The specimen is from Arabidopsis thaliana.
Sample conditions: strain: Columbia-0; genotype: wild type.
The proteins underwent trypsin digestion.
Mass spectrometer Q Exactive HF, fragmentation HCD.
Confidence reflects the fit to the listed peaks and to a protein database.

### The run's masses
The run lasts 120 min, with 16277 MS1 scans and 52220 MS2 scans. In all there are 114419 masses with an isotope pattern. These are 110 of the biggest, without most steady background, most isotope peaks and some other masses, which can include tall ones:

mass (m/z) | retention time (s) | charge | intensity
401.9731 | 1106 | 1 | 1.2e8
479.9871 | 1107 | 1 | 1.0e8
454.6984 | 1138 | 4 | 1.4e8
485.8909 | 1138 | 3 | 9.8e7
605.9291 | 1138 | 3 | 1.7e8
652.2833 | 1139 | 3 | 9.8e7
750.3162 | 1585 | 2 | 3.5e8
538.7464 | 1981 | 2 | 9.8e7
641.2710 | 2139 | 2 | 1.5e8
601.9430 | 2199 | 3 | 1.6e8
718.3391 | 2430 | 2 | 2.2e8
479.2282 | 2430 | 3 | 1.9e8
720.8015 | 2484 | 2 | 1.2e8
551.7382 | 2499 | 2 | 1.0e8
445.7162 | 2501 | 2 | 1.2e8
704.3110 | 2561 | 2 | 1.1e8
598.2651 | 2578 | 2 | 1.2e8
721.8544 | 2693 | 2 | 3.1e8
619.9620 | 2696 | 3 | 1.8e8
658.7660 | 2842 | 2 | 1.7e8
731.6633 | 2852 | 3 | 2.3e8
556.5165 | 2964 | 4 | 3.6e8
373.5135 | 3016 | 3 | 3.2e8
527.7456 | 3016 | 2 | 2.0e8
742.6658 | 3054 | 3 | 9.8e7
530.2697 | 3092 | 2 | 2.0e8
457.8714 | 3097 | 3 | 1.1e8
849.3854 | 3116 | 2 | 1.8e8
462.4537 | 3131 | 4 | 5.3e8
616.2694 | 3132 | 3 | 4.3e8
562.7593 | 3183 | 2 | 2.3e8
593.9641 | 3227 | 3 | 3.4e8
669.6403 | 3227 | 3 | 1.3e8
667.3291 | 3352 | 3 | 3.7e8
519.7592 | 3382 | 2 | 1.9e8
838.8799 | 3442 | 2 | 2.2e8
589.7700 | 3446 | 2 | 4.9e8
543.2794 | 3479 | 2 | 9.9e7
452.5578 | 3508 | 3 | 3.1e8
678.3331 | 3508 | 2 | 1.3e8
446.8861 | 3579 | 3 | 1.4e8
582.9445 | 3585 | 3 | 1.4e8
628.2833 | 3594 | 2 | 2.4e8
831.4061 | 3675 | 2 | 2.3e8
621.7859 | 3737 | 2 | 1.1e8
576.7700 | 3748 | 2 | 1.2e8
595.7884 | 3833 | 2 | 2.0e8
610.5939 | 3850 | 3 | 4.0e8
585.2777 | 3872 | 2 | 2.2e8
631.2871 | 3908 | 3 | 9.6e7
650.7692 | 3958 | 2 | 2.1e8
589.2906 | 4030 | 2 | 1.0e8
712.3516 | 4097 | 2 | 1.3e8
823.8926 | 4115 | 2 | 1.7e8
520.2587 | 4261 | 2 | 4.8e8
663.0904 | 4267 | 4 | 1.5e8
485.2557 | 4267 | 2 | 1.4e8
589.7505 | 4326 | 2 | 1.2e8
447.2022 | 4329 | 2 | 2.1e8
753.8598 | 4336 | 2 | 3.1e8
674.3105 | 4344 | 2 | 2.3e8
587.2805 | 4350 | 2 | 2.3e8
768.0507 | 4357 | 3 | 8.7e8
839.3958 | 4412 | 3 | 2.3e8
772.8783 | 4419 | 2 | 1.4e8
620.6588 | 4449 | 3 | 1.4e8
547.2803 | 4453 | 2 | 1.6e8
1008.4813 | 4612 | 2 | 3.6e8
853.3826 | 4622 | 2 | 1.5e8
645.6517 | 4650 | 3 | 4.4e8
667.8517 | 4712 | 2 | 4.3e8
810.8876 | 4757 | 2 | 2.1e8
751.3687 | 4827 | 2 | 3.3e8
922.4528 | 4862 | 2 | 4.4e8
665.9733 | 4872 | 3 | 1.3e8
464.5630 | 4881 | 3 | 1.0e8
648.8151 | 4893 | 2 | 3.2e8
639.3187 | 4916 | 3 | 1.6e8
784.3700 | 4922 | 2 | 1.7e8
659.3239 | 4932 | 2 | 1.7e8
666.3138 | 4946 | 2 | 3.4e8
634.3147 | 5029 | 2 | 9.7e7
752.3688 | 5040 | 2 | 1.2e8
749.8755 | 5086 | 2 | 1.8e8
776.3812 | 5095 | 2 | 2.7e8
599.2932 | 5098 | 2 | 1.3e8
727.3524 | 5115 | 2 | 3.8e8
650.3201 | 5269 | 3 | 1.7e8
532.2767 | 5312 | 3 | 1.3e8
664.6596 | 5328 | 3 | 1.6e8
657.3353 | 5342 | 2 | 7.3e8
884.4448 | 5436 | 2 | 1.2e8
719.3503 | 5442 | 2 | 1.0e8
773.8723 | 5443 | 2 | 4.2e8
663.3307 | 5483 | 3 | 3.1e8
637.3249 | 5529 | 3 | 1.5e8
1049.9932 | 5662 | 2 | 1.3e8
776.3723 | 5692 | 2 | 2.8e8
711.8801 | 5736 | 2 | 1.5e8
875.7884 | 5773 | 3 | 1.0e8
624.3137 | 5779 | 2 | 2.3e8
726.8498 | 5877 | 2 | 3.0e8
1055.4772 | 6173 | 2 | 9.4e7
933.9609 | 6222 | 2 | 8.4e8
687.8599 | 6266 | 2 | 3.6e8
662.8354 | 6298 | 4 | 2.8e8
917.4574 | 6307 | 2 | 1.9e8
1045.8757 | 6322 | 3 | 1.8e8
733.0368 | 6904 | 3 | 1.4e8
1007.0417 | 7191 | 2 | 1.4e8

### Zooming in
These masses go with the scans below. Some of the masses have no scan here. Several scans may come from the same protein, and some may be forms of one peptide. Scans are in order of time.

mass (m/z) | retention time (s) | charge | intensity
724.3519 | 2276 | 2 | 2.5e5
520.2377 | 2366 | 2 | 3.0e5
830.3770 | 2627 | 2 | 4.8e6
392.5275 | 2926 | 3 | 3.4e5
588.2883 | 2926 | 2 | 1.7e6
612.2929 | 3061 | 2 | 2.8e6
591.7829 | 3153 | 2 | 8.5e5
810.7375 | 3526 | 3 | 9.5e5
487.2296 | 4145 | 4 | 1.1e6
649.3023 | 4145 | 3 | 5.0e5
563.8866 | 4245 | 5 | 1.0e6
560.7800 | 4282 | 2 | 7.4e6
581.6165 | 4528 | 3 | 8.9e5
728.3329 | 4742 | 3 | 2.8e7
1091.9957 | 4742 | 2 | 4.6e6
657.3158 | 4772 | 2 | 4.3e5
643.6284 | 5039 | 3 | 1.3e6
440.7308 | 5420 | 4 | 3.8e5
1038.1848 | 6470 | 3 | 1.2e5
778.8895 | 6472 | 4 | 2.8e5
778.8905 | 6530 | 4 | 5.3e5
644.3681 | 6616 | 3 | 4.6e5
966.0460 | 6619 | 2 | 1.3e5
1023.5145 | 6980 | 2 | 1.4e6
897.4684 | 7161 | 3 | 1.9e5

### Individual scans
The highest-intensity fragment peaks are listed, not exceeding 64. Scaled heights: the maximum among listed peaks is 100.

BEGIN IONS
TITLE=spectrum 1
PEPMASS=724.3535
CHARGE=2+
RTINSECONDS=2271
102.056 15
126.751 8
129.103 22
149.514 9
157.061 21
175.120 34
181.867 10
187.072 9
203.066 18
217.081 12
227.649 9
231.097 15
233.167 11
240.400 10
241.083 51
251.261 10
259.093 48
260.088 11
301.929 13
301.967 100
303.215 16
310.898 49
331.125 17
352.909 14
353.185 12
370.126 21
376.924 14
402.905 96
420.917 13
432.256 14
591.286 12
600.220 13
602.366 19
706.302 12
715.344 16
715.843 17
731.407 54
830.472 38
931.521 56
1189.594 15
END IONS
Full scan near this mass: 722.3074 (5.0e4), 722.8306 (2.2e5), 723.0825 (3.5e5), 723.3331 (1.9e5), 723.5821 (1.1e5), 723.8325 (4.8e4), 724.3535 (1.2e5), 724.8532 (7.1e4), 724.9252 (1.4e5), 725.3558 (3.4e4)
Peak annotations:
- 175.120: y1
- 303.215: y2
- 432.256: y3
- 602.366: y5
- 731.407: y6
- 830.472: y7
- 931.521: y8
- 1189.594: y10
- 259.093: b2
- 241.083: b2-H2O
- 370.126: b3-H2O
- 600.220: b5-H2O
- 102.056: a1
- 231.097: a2
- 715.344: precursor-H2O 2+
- 715.843: precursor-NH3 2+
ID: EEEETVEAVEKR (90%)
From: cDNA-5-encoded protein (Q38810)

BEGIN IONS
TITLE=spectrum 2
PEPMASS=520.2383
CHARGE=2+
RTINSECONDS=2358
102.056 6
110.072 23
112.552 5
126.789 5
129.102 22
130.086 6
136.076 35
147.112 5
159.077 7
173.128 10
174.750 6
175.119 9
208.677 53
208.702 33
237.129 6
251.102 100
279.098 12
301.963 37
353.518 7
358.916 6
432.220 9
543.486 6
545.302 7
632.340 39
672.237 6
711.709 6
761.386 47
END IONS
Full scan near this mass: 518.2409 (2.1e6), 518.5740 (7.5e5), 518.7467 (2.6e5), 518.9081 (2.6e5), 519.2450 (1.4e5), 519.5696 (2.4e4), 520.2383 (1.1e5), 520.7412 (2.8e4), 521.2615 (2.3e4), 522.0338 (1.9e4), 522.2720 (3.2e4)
Peak annotations:
- 175.119: y1
- 432.220: y3
- 545.302: y4
- 632.340: y5
- 761.386: y6
- 279.098: b2
- 251.102: a2
- 102.056: E immonium
- 136.076: Y immonium
ID: DYESLQER (99%)
From: Uncharacterized protein AT4g11100 (At4g11100, Q9T013)

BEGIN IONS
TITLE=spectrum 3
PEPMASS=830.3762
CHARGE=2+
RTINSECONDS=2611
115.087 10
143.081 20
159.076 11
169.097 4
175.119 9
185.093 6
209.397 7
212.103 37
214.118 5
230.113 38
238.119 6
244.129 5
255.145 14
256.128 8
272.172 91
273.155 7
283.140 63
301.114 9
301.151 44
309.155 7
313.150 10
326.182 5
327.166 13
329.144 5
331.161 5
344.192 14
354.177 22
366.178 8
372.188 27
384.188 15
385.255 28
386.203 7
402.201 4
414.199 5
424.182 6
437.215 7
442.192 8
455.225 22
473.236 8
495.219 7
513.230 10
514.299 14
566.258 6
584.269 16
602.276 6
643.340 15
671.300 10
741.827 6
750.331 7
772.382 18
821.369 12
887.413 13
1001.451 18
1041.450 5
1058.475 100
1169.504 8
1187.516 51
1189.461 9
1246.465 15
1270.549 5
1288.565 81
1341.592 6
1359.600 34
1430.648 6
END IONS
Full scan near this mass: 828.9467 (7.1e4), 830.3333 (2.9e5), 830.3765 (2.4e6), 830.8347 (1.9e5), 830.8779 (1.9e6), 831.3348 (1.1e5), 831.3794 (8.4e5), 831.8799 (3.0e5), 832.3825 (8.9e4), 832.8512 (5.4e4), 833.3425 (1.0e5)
Peak annotations:
- 175.119: y1
- 272.172: y2
- 385.255: y3
- 514.299: y4
- 643.340: y5
- 772.382: y6
- 887.413: y7
- 1001.451: y8
- 1058.475: y9
- 1187.516: y10
- 1288.565: y11
- 1359.600: y12
- 1430.648: y13
- 143.081: b2
- 230.113: b3
- 301.151: b4
- 372.188: b5
- 473.236: b6
- 602.276: b7
- 255.145: y2-NH3
- 1041.450: y9-NH3
- 1169.504: y10-H2O
- 1270.549: y11-H2O
- 1341.592: y12-H2O
- 671.300: y12-H2O 2+
- 750.331: y14-H2O 2+
- 212.103: b3-H2O
- 283.140: b4-H2O
- 354.177: b5-H2O
- 455.225: b6-H2O
- 584.269: b7-H2O
- 115.087: a2
- 273.155: a4
- 344.192: a5
- 821.369: precursor-H2O 2+
- 159.076: int(AS)
- 244.129: int(AAT)
- 301.114: int(EGN)
- 331.161: int(SAAT)
ID: AASAATEGNDEEELPR (99%)
From: Carbon catabolite repressor protein 4 homolog 1 (CCR4-1, Q8W0Z9)

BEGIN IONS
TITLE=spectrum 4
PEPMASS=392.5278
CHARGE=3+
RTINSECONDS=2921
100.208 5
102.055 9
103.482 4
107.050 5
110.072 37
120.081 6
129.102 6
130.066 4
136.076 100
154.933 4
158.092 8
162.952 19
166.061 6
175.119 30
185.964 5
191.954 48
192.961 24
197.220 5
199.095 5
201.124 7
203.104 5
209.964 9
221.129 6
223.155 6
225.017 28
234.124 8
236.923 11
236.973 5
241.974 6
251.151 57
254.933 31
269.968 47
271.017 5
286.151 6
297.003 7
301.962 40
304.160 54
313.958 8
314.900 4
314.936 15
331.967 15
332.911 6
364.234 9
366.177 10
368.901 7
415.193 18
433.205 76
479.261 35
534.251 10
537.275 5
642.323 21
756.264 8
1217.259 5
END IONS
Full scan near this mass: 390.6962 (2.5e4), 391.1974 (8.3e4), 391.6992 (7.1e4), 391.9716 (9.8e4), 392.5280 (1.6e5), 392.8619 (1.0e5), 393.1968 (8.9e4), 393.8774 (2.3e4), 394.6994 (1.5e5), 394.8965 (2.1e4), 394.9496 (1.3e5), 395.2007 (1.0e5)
Peak annotations:
- 175.119: y1
- 304.160: y2
- 433.205: y3
- 534.251: y4
- 251.151: b2
- 364.234: b3
- 479.261: b4
- 642.323: b5
- 158.092: y1-NH3
- 286.151: y2-H2O
- 415.193: y3-H2O
- 223.155: a2
- 366.177: int(HLD)
- 102.055: E immonium
- 110.072: H immonium
- 136.076: Y immonium
ID: LHLDYTEER (99%)
From: CBS domain-containing protein CBSCBSPB4 (CBSCBSPB4, Q0WLC7)

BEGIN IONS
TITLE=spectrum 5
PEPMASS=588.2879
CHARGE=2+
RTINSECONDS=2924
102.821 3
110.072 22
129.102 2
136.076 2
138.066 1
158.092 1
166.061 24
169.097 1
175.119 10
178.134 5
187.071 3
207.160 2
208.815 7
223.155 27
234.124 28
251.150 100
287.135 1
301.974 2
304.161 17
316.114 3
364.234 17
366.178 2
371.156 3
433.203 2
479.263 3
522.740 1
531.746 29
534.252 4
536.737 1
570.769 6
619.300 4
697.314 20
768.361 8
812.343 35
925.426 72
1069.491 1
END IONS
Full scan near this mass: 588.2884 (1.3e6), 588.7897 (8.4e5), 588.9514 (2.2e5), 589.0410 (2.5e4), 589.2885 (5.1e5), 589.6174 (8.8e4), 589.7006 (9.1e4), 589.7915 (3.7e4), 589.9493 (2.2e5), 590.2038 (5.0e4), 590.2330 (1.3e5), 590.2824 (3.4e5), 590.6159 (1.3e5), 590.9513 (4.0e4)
The same neutral mass as scan 4, at another charge and at about the same time. The peaks in common include scan 4's b2, b3, b4, y1, y2, y3 and y4.
Peak annotations:
- 175.119: y1
- 304.161: y2
- 433.203: y3
- 534.252: y4
- 697.314: y5
- 812.343: y6
- 925.426: y7
- 531.746: y8 2+
- 251.150: b2
- 364.234: b3
- 479.263: b4
- 158.092: y1-NH3
- 287.135: y2-NH3
- 522.740: y8-H2O 2+
- 223.155: a2
- 366.178: int(HLD)
- 110.072: H immonium
- 136.076: Y immonium
ID: LHLDYTEER (99%)
From: CBS domain-containing protein CBSCBSPB4 (CBSCBSPB4, Q0WLC7)

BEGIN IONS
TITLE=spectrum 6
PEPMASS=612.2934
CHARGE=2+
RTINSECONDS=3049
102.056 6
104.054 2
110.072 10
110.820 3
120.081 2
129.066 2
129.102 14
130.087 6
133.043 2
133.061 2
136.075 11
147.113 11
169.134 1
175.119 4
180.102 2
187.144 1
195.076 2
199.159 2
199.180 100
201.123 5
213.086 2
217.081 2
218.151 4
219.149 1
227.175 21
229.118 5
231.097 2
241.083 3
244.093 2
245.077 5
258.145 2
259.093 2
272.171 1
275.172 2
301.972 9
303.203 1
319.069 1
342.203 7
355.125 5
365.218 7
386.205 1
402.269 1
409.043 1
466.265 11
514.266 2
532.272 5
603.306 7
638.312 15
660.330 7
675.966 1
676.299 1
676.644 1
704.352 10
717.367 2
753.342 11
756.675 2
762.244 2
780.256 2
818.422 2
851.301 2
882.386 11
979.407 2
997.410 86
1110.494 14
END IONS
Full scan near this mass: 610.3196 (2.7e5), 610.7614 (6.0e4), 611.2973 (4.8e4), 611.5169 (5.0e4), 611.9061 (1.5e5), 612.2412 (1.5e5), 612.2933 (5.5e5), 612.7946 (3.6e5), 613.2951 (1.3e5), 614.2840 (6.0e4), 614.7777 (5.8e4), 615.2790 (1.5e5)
Peak annotations:
- 147.113: y1
- 218.151: y2
- 365.218: y3
- 466.265: y4
- 638.312: y6
- 753.342: y7
- 882.386: y8
- 997.410: y9
- 1110.494: y10
- 227.175: b2
- 342.203: b3
- 129.102: y1-H2O
- 130.087: y1-NH3
- 201.123: y2-NH3
- 979.407: y9-H2O
- 199.180: a2
- 217.081: int(DT)
- 229.118: int(ID)
- 245.077: int(DE)
- 102.056: E immonium
- 120.081: F immonium
ID: IIDEDGDTFAK (99%)
From: Protein NETWORKED 2A (NET2A, P0DMS1)

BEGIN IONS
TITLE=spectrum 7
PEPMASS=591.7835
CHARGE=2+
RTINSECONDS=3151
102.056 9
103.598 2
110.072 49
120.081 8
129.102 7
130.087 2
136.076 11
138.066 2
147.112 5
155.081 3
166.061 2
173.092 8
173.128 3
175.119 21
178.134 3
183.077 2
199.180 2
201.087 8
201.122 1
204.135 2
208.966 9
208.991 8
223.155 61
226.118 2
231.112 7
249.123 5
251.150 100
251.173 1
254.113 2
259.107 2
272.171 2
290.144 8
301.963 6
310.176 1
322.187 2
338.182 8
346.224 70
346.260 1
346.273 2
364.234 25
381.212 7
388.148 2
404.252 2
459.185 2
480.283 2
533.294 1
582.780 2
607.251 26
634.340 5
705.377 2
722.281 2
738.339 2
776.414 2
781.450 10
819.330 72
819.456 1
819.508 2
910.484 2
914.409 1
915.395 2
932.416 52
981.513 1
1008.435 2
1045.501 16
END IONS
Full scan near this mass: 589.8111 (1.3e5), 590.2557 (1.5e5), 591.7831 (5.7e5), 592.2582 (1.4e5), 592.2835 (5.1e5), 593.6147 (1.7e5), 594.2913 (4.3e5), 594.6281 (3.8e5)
Peak annotations:
- 175.119: y1
- 290.144: y2
- 607.251: y5
- 722.281: y6
- 819.330: y7
- 932.416: y8
- 1045.501: y9
- 251.150: b2
- 364.234: b3
- 1008.435: b9
- 914.409: y8-H2O
- 915.395: y8-NH3
- 346.224: b3-H2O
- 223.155: a2
- 582.780: precursor-H2O 2+
- 102.056: E immonium
- 110.072: H immonium
ID: HLLPDGMEDR (99%)
From: Protein NETWORKED 2A (NET2A, P0DMS1)

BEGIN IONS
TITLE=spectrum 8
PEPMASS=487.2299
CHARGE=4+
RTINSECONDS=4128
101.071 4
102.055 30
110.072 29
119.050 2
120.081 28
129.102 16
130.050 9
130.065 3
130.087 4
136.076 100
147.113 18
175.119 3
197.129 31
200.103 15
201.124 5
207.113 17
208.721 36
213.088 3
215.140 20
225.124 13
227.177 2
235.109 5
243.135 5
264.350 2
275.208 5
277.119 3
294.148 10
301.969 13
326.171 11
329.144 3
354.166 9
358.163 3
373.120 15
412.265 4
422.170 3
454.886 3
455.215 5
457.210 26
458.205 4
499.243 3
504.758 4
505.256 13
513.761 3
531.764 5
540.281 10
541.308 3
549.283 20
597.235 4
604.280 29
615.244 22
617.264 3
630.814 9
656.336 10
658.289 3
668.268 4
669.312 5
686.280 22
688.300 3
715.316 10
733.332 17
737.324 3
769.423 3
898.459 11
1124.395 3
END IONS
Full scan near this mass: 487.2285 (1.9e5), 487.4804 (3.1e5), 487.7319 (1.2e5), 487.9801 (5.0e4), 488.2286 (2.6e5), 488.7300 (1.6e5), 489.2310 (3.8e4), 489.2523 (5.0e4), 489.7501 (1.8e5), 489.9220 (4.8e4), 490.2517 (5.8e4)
Peak annotations:
- 147.113: y1
- 275.208: y2
- 412.265: y3
- 541.308: y4
- 656.336: y5
- 769.423: y6
- 898.459: y7
- 513.761: y8 2+
- 549.283: y9 2+
- 630.814: y10 2+
- 373.120: b3
- 615.244: b5
- 686.280: b6
- 129.102: y1-H2O
- 130.087: y1-NH3
- 504.758: y8-H2O 2+
- 505.256: y8-NH3 2+
- 540.281: y9-H2O 2+
- 597.235: b5-H2O
- 668.268: b6-H2O
- 658.289: a6
- 200.103: int(AQ)
- 207.113: int(AY-CO)
- 213.088: int(PD)
- 215.140: int(LE-CO)
- 225.124: int(LE-H2O)
- 235.109: int(AY)
- 243.135: int(LE)
- 326.171: int(PDL)
- 329.144: int(AQE)
- 358.163: int(DLE)
- 455.215: int(PDLE)
- 101.071: Q immonium
- 102.055: E immonium
- 110.072: H immonium
- 136.076: Y immonium
ID: C[Carbamidomethyl]PDLEAYAQEIDEHKK (99%)
From: GTPase LSG1-2 (LSG1-2, Q9SJF1) (or a close relative)

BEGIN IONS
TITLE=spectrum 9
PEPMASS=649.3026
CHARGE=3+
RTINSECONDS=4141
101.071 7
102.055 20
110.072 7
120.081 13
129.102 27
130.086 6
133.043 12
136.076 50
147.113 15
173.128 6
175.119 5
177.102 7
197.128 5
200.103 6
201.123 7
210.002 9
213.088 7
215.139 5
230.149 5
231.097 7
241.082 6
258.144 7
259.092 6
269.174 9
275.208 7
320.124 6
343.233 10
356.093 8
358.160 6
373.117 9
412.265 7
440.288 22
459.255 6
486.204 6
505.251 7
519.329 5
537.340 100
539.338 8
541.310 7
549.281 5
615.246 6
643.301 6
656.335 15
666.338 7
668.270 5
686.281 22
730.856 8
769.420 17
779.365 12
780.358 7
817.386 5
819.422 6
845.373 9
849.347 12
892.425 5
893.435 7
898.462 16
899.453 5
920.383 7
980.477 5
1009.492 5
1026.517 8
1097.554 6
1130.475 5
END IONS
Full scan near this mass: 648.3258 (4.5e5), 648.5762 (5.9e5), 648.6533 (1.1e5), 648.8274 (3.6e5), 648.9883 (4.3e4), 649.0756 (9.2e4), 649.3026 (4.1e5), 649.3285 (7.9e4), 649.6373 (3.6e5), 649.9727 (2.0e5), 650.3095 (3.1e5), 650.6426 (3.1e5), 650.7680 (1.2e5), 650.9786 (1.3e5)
The same neutral mass as scan 8, at another charge and at about the same time. The peaks in common include that scan's y1, y2, y3, y4, y5, y6, y7 and y9 2+.
Peak annotations:
- 147.113: y1
- 275.208: y2
- 412.265: y3
- 541.310: y4
- 656.335: y5
- 769.420: y6
- 898.462: y7
- 1026.517: y8
- 1097.554: y9
- 549.281: y9 2+
- 666.338: y11 2+
- 730.856: y12 2+
- 893.435: y15 2+
- 373.117: b3
- 486.204: b4
- 615.246: b5
- 686.281: b6
- 849.347: b7
- 920.383: b8
- 129.102: y1-H2O
- 130.086: y1-NH3
- 1009.492: y8-NH3
- 505.251: y8-NH3 2+
- 668.270: b6-H2O
- 133.043: a1
- 643.301: precursor-H2O 3+
- 200.103: int(AQ)
- 213.088: int(PD)
- 358.160: int(DLE)
- 101.071: Q immonium
- 102.055: E immonium
- 110.072: H immonium
- 136.076: Y immonium
ID: C[Carbamidomethyl]PDLEAYAQEIDEHKK (99%)
From: GTPase LSG1-2 (LSG1-2, Q9SJF1) (or a close relative)

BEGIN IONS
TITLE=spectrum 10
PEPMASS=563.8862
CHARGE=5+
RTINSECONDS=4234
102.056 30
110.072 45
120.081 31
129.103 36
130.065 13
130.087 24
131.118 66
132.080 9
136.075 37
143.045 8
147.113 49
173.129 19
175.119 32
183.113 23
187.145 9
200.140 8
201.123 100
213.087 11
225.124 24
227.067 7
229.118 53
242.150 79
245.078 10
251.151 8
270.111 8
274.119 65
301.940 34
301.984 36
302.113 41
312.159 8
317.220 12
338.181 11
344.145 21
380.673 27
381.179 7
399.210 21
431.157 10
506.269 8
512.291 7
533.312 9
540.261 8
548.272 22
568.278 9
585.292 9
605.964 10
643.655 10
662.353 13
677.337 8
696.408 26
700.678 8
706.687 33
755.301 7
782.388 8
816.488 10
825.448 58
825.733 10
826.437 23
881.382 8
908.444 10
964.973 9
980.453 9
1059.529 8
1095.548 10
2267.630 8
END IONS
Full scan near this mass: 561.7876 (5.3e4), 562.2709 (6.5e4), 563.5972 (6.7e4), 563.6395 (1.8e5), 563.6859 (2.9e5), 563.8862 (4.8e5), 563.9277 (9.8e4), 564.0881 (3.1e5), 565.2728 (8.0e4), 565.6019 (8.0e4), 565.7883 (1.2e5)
Peak annotations:
- 175.119: y1
- 399.210: y3
- 512.291: y4
- 1095.548: y9
- 548.272: y9 2+
- 908.444: y15 2+
- 605.964: y15 3+
- 964.973: y16 2+
- 643.655: y16 3+
- 677.337: y17 3+
- 782.388: y20 3+
- 242.150: b2
- 585.292: b5
- 225.124: b2-NH3
- 338.181: int(IHS)
- 344.145: int(VED)
- 102.056: E immonium
- 110.072: H immonium
ID: LQVEDISTLDSQRPHPEEDIIHSR isolated at M+1 (90%)
From: Uncharacterized protein At5g60170 (At5g60170, Q0WQI8)

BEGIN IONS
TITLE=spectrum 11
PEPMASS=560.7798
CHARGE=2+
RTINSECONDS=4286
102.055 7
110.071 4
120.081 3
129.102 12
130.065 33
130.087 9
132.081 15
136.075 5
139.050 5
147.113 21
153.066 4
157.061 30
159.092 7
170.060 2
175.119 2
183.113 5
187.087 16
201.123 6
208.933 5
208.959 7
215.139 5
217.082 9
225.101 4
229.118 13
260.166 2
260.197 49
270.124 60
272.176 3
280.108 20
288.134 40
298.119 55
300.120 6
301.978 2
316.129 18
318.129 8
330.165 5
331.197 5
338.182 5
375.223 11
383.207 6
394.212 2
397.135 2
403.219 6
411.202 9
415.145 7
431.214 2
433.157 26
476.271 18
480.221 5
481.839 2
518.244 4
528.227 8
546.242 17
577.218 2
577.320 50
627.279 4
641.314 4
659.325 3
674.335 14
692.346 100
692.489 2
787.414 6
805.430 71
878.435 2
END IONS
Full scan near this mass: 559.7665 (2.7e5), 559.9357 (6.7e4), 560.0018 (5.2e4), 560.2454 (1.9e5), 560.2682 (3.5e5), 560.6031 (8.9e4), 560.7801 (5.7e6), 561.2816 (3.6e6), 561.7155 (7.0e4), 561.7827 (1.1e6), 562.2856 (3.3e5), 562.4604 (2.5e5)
Peak annotations:
- 147.113: y1
- 260.197: y2
- 375.223: y3
- 476.271: y4
- 577.320: y5
- 692.346: y6
- 805.430: y7
- 403.219: y7 2+
- 316.129: b2
- 129.102: y1-H2O
- 130.087: y1-NH3
- 674.335: y6-H2O
- 787.414: y7-H2O
- 394.212: y7-H2O 2+
- 298.119: b2-H2O
- 411.202: b3-H2O
- 627.279: b5-H2O
- 102.055: a1
- 288.134: a2
- 201.123: int(LD-CO)
- 217.082: int(DT)
- 229.118: int(LD)
- 300.120: int(DTT-H2O)
- 318.129: int(DTT)
- 330.165: int(LDT)
- 431.214: int(LDTT)
- 433.157: int(DTTD)
- 159.092: W immonium
ID: EWLDTTDIK (99%)
From: FACT complex subunit SPT16 (SPT16, O82491)

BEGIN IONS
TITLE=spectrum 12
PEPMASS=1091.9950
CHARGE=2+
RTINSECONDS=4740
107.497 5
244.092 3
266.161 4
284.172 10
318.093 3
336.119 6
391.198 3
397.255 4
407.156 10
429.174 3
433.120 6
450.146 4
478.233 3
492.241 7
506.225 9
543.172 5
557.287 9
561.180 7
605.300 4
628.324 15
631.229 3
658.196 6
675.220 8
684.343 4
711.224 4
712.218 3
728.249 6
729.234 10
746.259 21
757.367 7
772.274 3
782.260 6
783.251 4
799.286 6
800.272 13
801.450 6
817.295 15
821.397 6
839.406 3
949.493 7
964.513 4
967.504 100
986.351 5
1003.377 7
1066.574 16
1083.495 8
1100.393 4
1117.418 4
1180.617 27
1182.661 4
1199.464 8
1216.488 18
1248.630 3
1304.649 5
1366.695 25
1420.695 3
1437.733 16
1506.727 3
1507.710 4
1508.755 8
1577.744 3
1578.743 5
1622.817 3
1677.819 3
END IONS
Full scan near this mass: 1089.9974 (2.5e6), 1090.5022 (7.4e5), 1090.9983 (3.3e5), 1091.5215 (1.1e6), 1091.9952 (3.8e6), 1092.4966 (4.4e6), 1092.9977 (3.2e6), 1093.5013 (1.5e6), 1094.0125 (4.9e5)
Peak annotations:
- 284.172: y2
- 397.255: y3
- 557.287: y4
- 628.324: y5
- 757.367: y6
- 967.504: y8
- 1066.574: y9
- 1180.617: y10
- 1366.695: y11
- 1437.733: y12
- 1508.755: y13
- 1622.817: y14
- 318.093: b3
- 433.120: b4
- 561.180: b5
- 675.220: b6
- 746.259: b7
- 817.295: b8
- 1003.377: b9
- 1117.418: b10
- 1216.488: b11
- 266.161: y2-H2O
- 949.493: y8-H2O
- 1420.695: y12-NH3
- 543.172: b5-H2O
- 658.196: b6-NH3
- 728.249: b7-H2O
- 729.234: b7-NH3
- 799.286: b8-H2O
- 800.272: b8-NH3
- 986.351: b9-NH3
- 1100.393: b10-NH3
- 1199.464: b11-NH3
- 244.092: int(DQ)
- 429.174: int(DQNA)
- 684.343: int(PLEAC[Carbamidomethyl]I)
ID: DSDDQNAAWNVPLEAC[Carbamidomethyl]IHK (99%)
From: Probable methyltransferase PMT24 (At1g29470, Q6NPR7)
Probable co-eluting peptide: DGYAVVASDGPGEYPVITESR, 2+, precursor 1091.52. Ions: b3 336.119, b4 407.156, y4 492.241, b5 506.225, y7 801.450, y8 964.513, y12 1304.649, y15 1577.744

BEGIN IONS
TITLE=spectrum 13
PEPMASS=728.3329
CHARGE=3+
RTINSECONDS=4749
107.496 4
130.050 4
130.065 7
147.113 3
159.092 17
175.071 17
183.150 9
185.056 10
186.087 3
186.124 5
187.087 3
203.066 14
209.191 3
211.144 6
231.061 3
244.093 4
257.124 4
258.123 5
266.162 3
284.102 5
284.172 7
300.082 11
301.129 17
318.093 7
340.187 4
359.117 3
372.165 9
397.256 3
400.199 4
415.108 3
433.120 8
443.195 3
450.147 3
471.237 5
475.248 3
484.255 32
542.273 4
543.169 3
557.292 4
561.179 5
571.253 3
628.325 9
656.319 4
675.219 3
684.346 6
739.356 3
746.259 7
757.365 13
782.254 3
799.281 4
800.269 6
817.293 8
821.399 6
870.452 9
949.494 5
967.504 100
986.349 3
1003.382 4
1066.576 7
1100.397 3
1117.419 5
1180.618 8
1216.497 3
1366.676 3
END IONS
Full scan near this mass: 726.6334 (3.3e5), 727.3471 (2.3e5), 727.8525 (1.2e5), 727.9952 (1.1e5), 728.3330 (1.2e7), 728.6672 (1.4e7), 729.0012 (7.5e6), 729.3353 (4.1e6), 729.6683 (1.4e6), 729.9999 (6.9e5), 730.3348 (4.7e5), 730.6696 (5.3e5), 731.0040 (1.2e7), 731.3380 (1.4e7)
The same neutral mass as scan 12, at another charge and at about the same time. Recurring here: that scan's y2, y3, y4, y5, y6, y8, y9 and y10.
Peak annotations:
- 147.113: y1
- 284.172: y2
- 397.256: y3
- 557.292: y4
- 628.325: y5
- 757.365: y6
- 870.452: y7
- 967.504: y8
- 484.255: y8 2+
- 1066.576: y9
- 1180.618: y10
- 203.066: b2
- 318.093: b3
- 433.120: b4
- 561.179: b5
- 675.219: b6
- 746.259: b7
- 817.293: b8
- 1003.382: b9
- 1117.419: b10
- 1216.497: b11
- 266.162: y2-H2O
- 739.356: y6-H2O
- 949.494: y8-H2O
- 475.248: y8-H2O 2+
- 185.056: b2-H2O
- 300.082: b3-H2O
- 415.108: b4-H2O
- 543.169: b5-H2O
- 799.281: b8-H2O
- 800.269: b8-NH3
- 986.349: b9-NH3
- 1100.397: b10-NH3
- 175.071: a2
- 183.150: int(PL-CO)
- 186.087: int(NA)
- 211.144: int(PL)
- 231.061: int(DD)
- 244.093: int(DQ)
- 257.124: int(NAA)
- 258.123: int(AW)
- 301.129: int(WN)
- 340.187: int(PLE)
- 372.165: int(AWN)
- 400.199: int(WNV)
- 471.237: int(AWNV)
- 571.253: int(PLEAC[Carbamidomethyl])
- 159.092: W immonium
ID: DSDDQNAAWNVPLEAC[Carbamidomethyl]IHK (99%)
From: Probable methyltransferase PMT24 (At1g29470, Q6NPR7)

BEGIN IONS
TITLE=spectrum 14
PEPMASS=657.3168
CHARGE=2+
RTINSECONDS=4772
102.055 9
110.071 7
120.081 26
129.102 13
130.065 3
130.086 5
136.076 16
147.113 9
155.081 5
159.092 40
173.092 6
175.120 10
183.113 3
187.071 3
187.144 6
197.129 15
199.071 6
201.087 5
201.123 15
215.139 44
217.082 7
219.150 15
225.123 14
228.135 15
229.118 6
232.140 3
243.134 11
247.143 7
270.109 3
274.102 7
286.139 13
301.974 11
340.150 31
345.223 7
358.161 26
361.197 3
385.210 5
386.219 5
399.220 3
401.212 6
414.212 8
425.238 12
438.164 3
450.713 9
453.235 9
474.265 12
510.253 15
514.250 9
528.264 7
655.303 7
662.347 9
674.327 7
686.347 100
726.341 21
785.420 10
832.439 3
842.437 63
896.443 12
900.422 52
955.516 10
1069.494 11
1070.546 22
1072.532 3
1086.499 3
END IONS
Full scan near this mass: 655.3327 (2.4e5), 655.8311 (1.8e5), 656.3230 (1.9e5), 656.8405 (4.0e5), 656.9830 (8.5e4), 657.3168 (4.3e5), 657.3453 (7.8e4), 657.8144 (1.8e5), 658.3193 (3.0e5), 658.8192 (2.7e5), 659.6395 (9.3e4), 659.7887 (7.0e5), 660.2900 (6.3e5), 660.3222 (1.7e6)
Peak annotations:
- 175.120: y1
- 401.212: y3
- 674.327: y5
- 900.422: y7
- 450.713: y7 2+
- 1086.499: y8
- 228.135: b3
- 414.212: b4
- 386.219: a4
- 102.055: E immonium
- 159.092: W immonium
ID: GAVWPESWPER (99%)
From: Probable methyltransferase PMT24 (At1g29470, Q6NPR7)
Probable co-eluting peptide: EIDIGVPDEIGR, 2+, precursor 656.84. Ions: y2 232.140, b2 243.134, y3 345.223, b3 358.161, y4 474.265, b5 528.264, y6 686.347, y7 785.420, y8 842.437, y9 955.516, y10 1070.546

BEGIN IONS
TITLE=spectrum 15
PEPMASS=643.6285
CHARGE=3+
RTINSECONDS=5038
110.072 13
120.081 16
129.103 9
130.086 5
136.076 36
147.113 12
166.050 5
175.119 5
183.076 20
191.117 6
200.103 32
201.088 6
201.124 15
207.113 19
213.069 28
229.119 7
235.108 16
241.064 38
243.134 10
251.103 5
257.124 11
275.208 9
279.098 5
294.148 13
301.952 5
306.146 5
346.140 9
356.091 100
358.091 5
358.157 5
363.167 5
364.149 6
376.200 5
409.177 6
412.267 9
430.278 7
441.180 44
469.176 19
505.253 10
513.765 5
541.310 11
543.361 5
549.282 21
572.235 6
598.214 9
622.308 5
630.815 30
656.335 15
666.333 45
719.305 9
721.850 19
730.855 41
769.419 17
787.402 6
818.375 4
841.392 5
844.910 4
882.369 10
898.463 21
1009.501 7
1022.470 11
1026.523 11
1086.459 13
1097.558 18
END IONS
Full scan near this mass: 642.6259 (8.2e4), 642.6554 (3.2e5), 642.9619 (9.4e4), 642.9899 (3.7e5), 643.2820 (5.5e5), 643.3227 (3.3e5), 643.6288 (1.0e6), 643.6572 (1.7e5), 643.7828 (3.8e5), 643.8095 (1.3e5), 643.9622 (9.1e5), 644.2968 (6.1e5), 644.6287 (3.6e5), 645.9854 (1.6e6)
Against scan 9, this peptide measures about 17.02 Da lighter. Recurring here: scan 9's y5, y6, y7, y8, y9, y9 2+, y11 2+ and y12 2+. Shifted by that mass: scan 9's b3 to 356.091, b4 to 469.176, b5 to 598.214.
Peak annotations:
- 147.113: y1
- 275.208: y2
- 412.267: y3
- 541.310: y4
- 656.335: y5
- 769.419: y6
- 898.463: y7
- 1026.523: y8
- 513.765: y8 2+
- 1097.558: y9
- 549.282: y9 2+
- 630.815: y10 2+
- 666.333: y11 2+
- 730.855: y12 2+
- 787.402: y13 2+
- 844.910: y14 2+
- 241.064: b2
- 356.091: b3
- 469.176: b4
- 598.214: b5
- 129.103: y1-H2O
- 130.086: y1-NH3
- 1009.501: y8-NH3
- 505.253: y8-NH3 2+
- 721.850: y12-H2O 2+
- 213.069: a2
- 441.180: a4
- 183.076: int(EA-H2O)
- 200.103: int(AQ)
- 201.088: int(EA)
- 201.124: int(DL-CO)
- 207.113: int(AY-CO)
- 229.119: int(DL)
- 235.108: int(AY)
- 243.134: int(LE)
- 306.146: int(AYA)
- 346.140: int(EAY-H2O)
- 363.167: int(YAQ)
- 364.149: int(EAY)
- 110.072: H immonium
- 136.076: Y immonium
ID: C[Pyro-carbamidomethyl]PDLEAYAQEIDEHKK (75%)
From: GTPase LSG1-2 (LSG1-2, Q9SJF1) (or a close relative), if the peptide is right

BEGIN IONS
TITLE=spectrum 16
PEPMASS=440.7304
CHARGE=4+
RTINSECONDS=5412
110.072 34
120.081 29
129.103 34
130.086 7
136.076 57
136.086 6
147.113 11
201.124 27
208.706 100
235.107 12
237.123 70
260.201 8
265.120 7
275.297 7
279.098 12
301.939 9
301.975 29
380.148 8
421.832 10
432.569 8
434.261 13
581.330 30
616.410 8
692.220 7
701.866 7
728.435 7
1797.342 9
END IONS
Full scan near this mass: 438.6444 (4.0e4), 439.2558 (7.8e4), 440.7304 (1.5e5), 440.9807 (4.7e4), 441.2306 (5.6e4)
Peak annotations:
- 147.113: y1
- 260.201: y2
- 434.261: y4
- 581.330: y5
- 265.120: b2
- 380.148: b3
- 129.103: y1-H2O
- 130.086: y1-NH3
- 237.123: a2
- 201.124: int(SL)
- 235.107: int(FS)
- 279.098: int(YD)
- 110.072: H immonium
- 120.081: F immonium
- 136.076: Y immonium
ID: TYDLLHADHLFSSLK (90%)
From: Probable methyltransferase PMT24 (At1g29470, Q6NPR7)

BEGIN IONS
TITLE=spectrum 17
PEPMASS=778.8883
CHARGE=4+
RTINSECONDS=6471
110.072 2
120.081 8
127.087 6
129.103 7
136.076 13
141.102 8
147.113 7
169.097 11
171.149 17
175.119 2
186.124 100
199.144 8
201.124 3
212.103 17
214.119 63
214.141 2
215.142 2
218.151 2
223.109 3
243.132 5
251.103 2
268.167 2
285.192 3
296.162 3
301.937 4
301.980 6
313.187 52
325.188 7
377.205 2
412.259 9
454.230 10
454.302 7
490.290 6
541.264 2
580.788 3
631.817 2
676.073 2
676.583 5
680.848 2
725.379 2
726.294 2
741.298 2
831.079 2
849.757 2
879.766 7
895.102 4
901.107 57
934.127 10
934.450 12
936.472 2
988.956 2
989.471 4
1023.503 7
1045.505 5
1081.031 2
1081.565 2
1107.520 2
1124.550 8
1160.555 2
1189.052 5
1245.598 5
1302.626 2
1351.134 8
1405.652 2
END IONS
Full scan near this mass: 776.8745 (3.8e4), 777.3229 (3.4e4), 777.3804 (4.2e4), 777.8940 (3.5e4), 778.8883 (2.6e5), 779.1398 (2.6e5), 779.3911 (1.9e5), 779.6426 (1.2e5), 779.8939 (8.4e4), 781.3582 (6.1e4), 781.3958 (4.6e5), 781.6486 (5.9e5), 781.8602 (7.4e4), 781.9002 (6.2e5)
Peak annotations:
- 147.113: y1
- 377.205: y3
- 490.290: y4
- 936.472: y8
- 1023.503: y9
- 1160.555: y10
- 580.788: y10 2+
- 680.848: y12 2+
- 454.230: y12 3+
- 988.956: y17 2+
- 1081.031: y19 2+
- 1189.052: y21 2+
- 1245.598: y22 2+
- 1302.626: y23 2+
- 1351.134: y24 2+
- 901.107: y24 3+
- 934.127: y25 3+
- 214.119: b2
- 313.187: b3
- 412.259: b4
- 1045.505: b19 2+
- 1124.550: b21 2+
- 989.471: b27 3+
- 129.103: y1-H2O
- 296.162: b3-NH3
- 186.124: a2
- 285.192: a3
- 171.149: int(VV-CO)
- 199.144: int(VV)
- 201.124: int(VT)
- 212.103: int(PN)
- 243.132: int(LE)
- 325.188: int(PNL)
- 541.264: int(PNLES)
- 110.072: H immonium
ID: NVVVPNLESAIDEEKDVTHSALM[Oxidation]DLTEK (99%)
From: FACT complex subunit SPT16 (SPT16, O82491)

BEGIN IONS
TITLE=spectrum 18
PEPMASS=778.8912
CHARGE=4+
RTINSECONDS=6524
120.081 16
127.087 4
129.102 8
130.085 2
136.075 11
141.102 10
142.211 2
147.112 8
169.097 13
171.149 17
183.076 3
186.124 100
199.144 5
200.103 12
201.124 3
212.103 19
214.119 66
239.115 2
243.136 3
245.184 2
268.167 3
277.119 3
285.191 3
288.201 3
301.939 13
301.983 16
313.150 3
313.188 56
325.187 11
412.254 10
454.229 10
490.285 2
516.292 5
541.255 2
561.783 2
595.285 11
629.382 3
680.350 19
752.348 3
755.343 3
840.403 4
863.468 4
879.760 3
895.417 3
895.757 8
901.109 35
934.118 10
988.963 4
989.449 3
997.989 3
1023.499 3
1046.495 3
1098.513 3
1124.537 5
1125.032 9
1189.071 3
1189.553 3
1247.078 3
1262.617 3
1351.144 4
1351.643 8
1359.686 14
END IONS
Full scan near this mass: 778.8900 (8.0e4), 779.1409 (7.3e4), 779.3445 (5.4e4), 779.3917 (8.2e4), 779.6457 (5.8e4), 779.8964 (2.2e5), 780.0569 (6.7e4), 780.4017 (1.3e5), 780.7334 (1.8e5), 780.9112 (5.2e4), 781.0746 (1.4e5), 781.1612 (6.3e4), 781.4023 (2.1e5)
Same precursor as scan 17. The peaks in common include that scan's y4, y9, y12 3+, y17 2+, y21 2+, y24 2+, y24 3+ and y25 3+.
Peak annotations:
- 147.112: y1
- 490.285: y4
- 752.348: y6
- 1023.499: y9
- 454.229: y12 3+
- 988.963: y17 2+
- 1189.071: y21 2+
- 1351.144: y24 2+
- 901.109: y24 3+
- 934.118: y25 3+
- 214.119: b2
- 313.188: b3
- 412.254: b4
- 1124.537: b21 2+
- 129.102: y1-H2O
- 130.085: y1-NH3
- 1359.686: b25-H2O 2+
- 186.124: a2
- 285.191: a3
- 171.149: int(VV-CO)
- 199.144: int(VV)
- 201.124: int(VT)
- 212.103: int(PN)
- 239.115: int(TH)
- 243.136: int(LE)
- 325.187: int(PNL)
- 1125.032: b21 2+ M+1
- 1351.643: y24 2+ M+1
ID: NVVVPNLESAIDEEKDVTHSALM[Oxidation]DLTEK (90%)
From: FACT complex subunit SPT16 (SPT16, O82491)

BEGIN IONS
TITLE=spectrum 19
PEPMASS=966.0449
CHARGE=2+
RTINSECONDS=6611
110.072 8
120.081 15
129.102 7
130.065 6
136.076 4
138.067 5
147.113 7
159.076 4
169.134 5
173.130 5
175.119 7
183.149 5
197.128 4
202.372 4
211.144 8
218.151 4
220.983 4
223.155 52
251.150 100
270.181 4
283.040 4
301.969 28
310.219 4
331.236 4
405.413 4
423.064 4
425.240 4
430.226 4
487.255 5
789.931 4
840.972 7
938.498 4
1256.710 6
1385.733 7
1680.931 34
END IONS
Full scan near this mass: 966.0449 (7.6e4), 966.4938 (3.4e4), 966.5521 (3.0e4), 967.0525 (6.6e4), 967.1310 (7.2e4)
Peak annotations:
- 147.113: y1
- 218.151: y2
- 331.236: y3
- 1256.710: y12
- 1385.733: y13
- 1680.931: y16
- 840.972: y16 2+
- 251.150: b2
- 129.102: y1-H2O
- 223.155: a2
- 169.134: int(PV-CO)
- 183.149: int(LP-CO)
- 197.128: int(PV)
- 211.144: int(LP)
- 425.240: int(PVVE)
- 110.072: H immonium
ID: HLPVVEN[Deamidated]GEVIALLDIAK (60%)
From: CBS domain-containing protein CBSCBSPB4 (CBSCBSPB4, Q0WLC7) (or a close relative), if the peptide is right

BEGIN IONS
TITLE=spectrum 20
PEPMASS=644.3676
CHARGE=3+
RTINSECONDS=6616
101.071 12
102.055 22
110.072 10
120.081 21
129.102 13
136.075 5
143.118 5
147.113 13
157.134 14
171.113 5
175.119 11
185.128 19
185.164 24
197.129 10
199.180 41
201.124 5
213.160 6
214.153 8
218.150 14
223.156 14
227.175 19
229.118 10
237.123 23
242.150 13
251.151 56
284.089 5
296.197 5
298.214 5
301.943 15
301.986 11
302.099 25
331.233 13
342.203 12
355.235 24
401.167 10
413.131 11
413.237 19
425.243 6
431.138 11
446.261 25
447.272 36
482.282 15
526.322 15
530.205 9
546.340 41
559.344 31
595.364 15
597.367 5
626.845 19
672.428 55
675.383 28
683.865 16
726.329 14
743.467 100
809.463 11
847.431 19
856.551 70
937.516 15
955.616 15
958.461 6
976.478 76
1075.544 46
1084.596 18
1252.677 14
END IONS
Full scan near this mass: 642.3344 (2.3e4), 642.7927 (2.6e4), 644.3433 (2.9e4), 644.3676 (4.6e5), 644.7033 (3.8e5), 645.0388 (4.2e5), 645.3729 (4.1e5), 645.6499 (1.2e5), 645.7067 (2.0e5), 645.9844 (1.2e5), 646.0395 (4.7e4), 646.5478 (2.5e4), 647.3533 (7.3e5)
Peak annotations:
- 147.113: y1
- 218.150: y2
- 331.233: y3
- 446.261: y4
- 559.344: y5
- 672.428: y6
- 743.467: y7
- 856.551: y8
- 955.616: y9
- 251.151: b2
- 447.272: b4
- 546.340: b5
- 675.383: b6
- 847.431: b8
- 976.478: b9
- 1075.544: b10
- 129.102: y1-H2O
- 201.124: y2-NH3
- 958.461: b9-H2O
- 223.156: a2
- 157.134: int(IA-CO)
- 185.128: int(IA)
- 185.164: int(VI-CO)
- 197.129: int(PV)
- 199.180: int(LL-CO)
- 213.160: int(VI)
- 227.175: int(LL)
- 229.118: int(VE)
- 284.089: int(EN[Deamidated]G-H2O)
- 296.197: int(PVV)
- 298.214: int(IAL)
- 302.099: int(EN[Deamidated]G)
- 342.203: int(EVI)
- 401.167: int(VEN[Deamidated]G)
- 413.237: int(EVIA)
- 425.243: int(PVVE)
- 431.138: int(EN[Deamidated]GE)
- 102.055: E immonium
- 110.072: H immonium
ID: HLPVVEN[Deamidated]GEVIALLDIAK (95%)
From: CBS domain-containing protein CBSCBSPB4 (CBSCBSPB4, Q0WLC7) (or a close relative)

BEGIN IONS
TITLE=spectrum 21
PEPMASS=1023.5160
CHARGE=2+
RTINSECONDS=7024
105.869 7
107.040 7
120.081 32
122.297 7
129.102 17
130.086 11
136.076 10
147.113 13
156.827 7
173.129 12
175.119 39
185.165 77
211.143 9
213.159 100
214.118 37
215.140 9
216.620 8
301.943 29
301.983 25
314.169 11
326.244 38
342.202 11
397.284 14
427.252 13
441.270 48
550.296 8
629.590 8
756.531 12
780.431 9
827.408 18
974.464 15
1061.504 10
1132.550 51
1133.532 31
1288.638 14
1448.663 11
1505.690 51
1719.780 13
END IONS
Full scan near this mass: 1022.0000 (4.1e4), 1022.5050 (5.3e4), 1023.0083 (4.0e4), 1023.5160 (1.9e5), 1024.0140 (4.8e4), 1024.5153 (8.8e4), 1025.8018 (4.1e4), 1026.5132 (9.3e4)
Peak annotations:
- 175.119: y1
- 550.296: y4
- 827.408: y7
- 974.464: y8
- 1061.504: y9
- 1132.550: y10
- 1288.638: y12
- 1448.663: y13
- 1505.690: y14
- 1719.780: y16
- 213.159: b2
- 326.244: b3
- 441.270: b4
- 185.165: a2
- 342.202: int(ILD)
- 120.081: F immonium
- 136.076: Y immonium
ID: VILDVGC[Carbamidomethyl]GVASFGGYLFDR isolated at M+1 (99%)
From: Probable methyltransferase PMT24 (At1g29470, Q6NPR7)

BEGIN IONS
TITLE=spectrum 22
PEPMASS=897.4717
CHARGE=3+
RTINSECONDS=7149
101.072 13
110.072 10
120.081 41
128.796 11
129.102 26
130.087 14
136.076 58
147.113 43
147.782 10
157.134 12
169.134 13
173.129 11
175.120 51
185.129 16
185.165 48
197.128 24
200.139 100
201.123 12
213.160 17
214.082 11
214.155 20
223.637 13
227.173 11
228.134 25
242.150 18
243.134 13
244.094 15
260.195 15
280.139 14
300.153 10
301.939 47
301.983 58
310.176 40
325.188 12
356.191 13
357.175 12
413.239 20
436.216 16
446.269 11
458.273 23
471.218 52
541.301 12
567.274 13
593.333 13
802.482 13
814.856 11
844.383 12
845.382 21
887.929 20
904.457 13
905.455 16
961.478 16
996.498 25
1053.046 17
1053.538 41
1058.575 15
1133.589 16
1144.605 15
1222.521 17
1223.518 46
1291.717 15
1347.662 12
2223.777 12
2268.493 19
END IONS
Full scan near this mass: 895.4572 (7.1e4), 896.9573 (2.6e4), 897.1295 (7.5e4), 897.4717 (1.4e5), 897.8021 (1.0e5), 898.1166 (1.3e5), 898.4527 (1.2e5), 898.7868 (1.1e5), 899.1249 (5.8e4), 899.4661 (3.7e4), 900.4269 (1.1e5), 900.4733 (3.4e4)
Peak annotations: none made
ID: unassigned

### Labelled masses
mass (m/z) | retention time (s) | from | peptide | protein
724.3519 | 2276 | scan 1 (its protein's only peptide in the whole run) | EEEETVEAVEKR | cDNA-5-encoded protein (Q38810) (rests on one peptide)
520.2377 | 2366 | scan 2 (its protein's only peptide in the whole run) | DYESLQER | Uncharacterized protein AT4g11100 (Q9T013) (rests on one peptide)
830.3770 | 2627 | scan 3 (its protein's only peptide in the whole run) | AASAATEGNDEEELPR | CCR4-1 (rests on one peptide)
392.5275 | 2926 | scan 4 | LHLDYTEER | CBSCBSPB4
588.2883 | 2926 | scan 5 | LHLDYTEER | CBSCBSPB4
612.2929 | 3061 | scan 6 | IIDEDGDTFAK | NET2A
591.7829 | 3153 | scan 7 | HLLPDGMEDR | NET2A
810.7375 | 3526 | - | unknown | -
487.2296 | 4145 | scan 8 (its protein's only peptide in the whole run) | C[Carbamidomethyl]PDLEAYAQEIDEHKK | LSG1-2 (or a close relative) (rests on one peptide)
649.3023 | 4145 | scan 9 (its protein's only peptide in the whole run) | C[Carbamidomethyl]PDLEAYAQEIDEHKK | LSG1-2 (or a close relative) (rests on one peptide)
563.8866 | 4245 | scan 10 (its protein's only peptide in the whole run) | LQVEDISTLDSQRPHPEEDIIHSR isolated at M+1 | Uncharacterized protein At5g60170 (Q0WQI8) (rests on one peptide)
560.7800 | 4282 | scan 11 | EWLDTTDIK | SPT16
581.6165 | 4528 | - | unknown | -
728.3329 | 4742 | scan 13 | DSDDQNAAWNVPLEAC[Carbamidomethyl]IHK | At1g29470
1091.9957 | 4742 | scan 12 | DSDDQNAAWNVPLEAC[Carbamidomethyl]IHK | At1g29470
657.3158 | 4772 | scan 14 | GAVWPESWPER | At1g29470
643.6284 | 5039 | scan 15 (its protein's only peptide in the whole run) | C[Pyro-carbamidomethyl]PDLEAYAQEIDEHKK (uncertain) | LSG1-2 (or a close relative), if the peptide is right (rests on one peptide)
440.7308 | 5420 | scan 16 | TYDLLHADHLFSSLK | At1g29470
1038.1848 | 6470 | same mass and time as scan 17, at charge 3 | NVVVPNLESAIDEEKDVTHSALM[Oxidation]DLTEK | SPT16
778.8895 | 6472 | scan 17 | NVVVPNLESAIDEEKDVTHSALM[Oxidation]DLTEK | SPT16
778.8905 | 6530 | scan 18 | NVVVPNLESAIDEEKDVTHSALM[Oxidation]DLTEK | SPT16
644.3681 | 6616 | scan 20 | HLPVVEN[Deamidated]GEVIALLDIAK | CBSCBSPB4 (or a close relative)
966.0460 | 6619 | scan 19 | HLPVVEN[Deamidated]GEVIALLDIAK (uncertain) | CBSCBSPB4 (or a close relative), if the peptide is right
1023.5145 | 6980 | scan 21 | VILDVGC[Carbamidomethyl]GVASFGGYLFDR isolated at M+1 | At1g29470
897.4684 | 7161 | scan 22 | unknown | -

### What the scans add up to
- Scans 4, 5 and 20: 2 peptides of CBS domain-containing protein CBSCBSPB4 (CBSCBSPB4, Q0WLC7). These scans cover residues 160-177 and 493-501 of its 548 residues. 1 of the peptides could also come from a close relative. Scan 19 may belong here too.
- Scans 6 and 7: 2 peptides of Protein NETWORKED 2A (NET2A, P0DMS1). These scans cover residues 43-53 and 548-557 of its 947 residues.
- Scans 11, 17 and 18: 2 peptides of FACT complex subunit SPT16 (SPT16, O82491). These scans cover residues 221-248 and 911-919 of its 1074 residues.
- Scans 12, 13, 14, 16 and 21: 4 peptides of Probable methyltransferase PMT24 (At1g29470, Q6NPR7). These scans cover residues 367-385, 532-550, 559-569 and 679-693 of its 770 residues.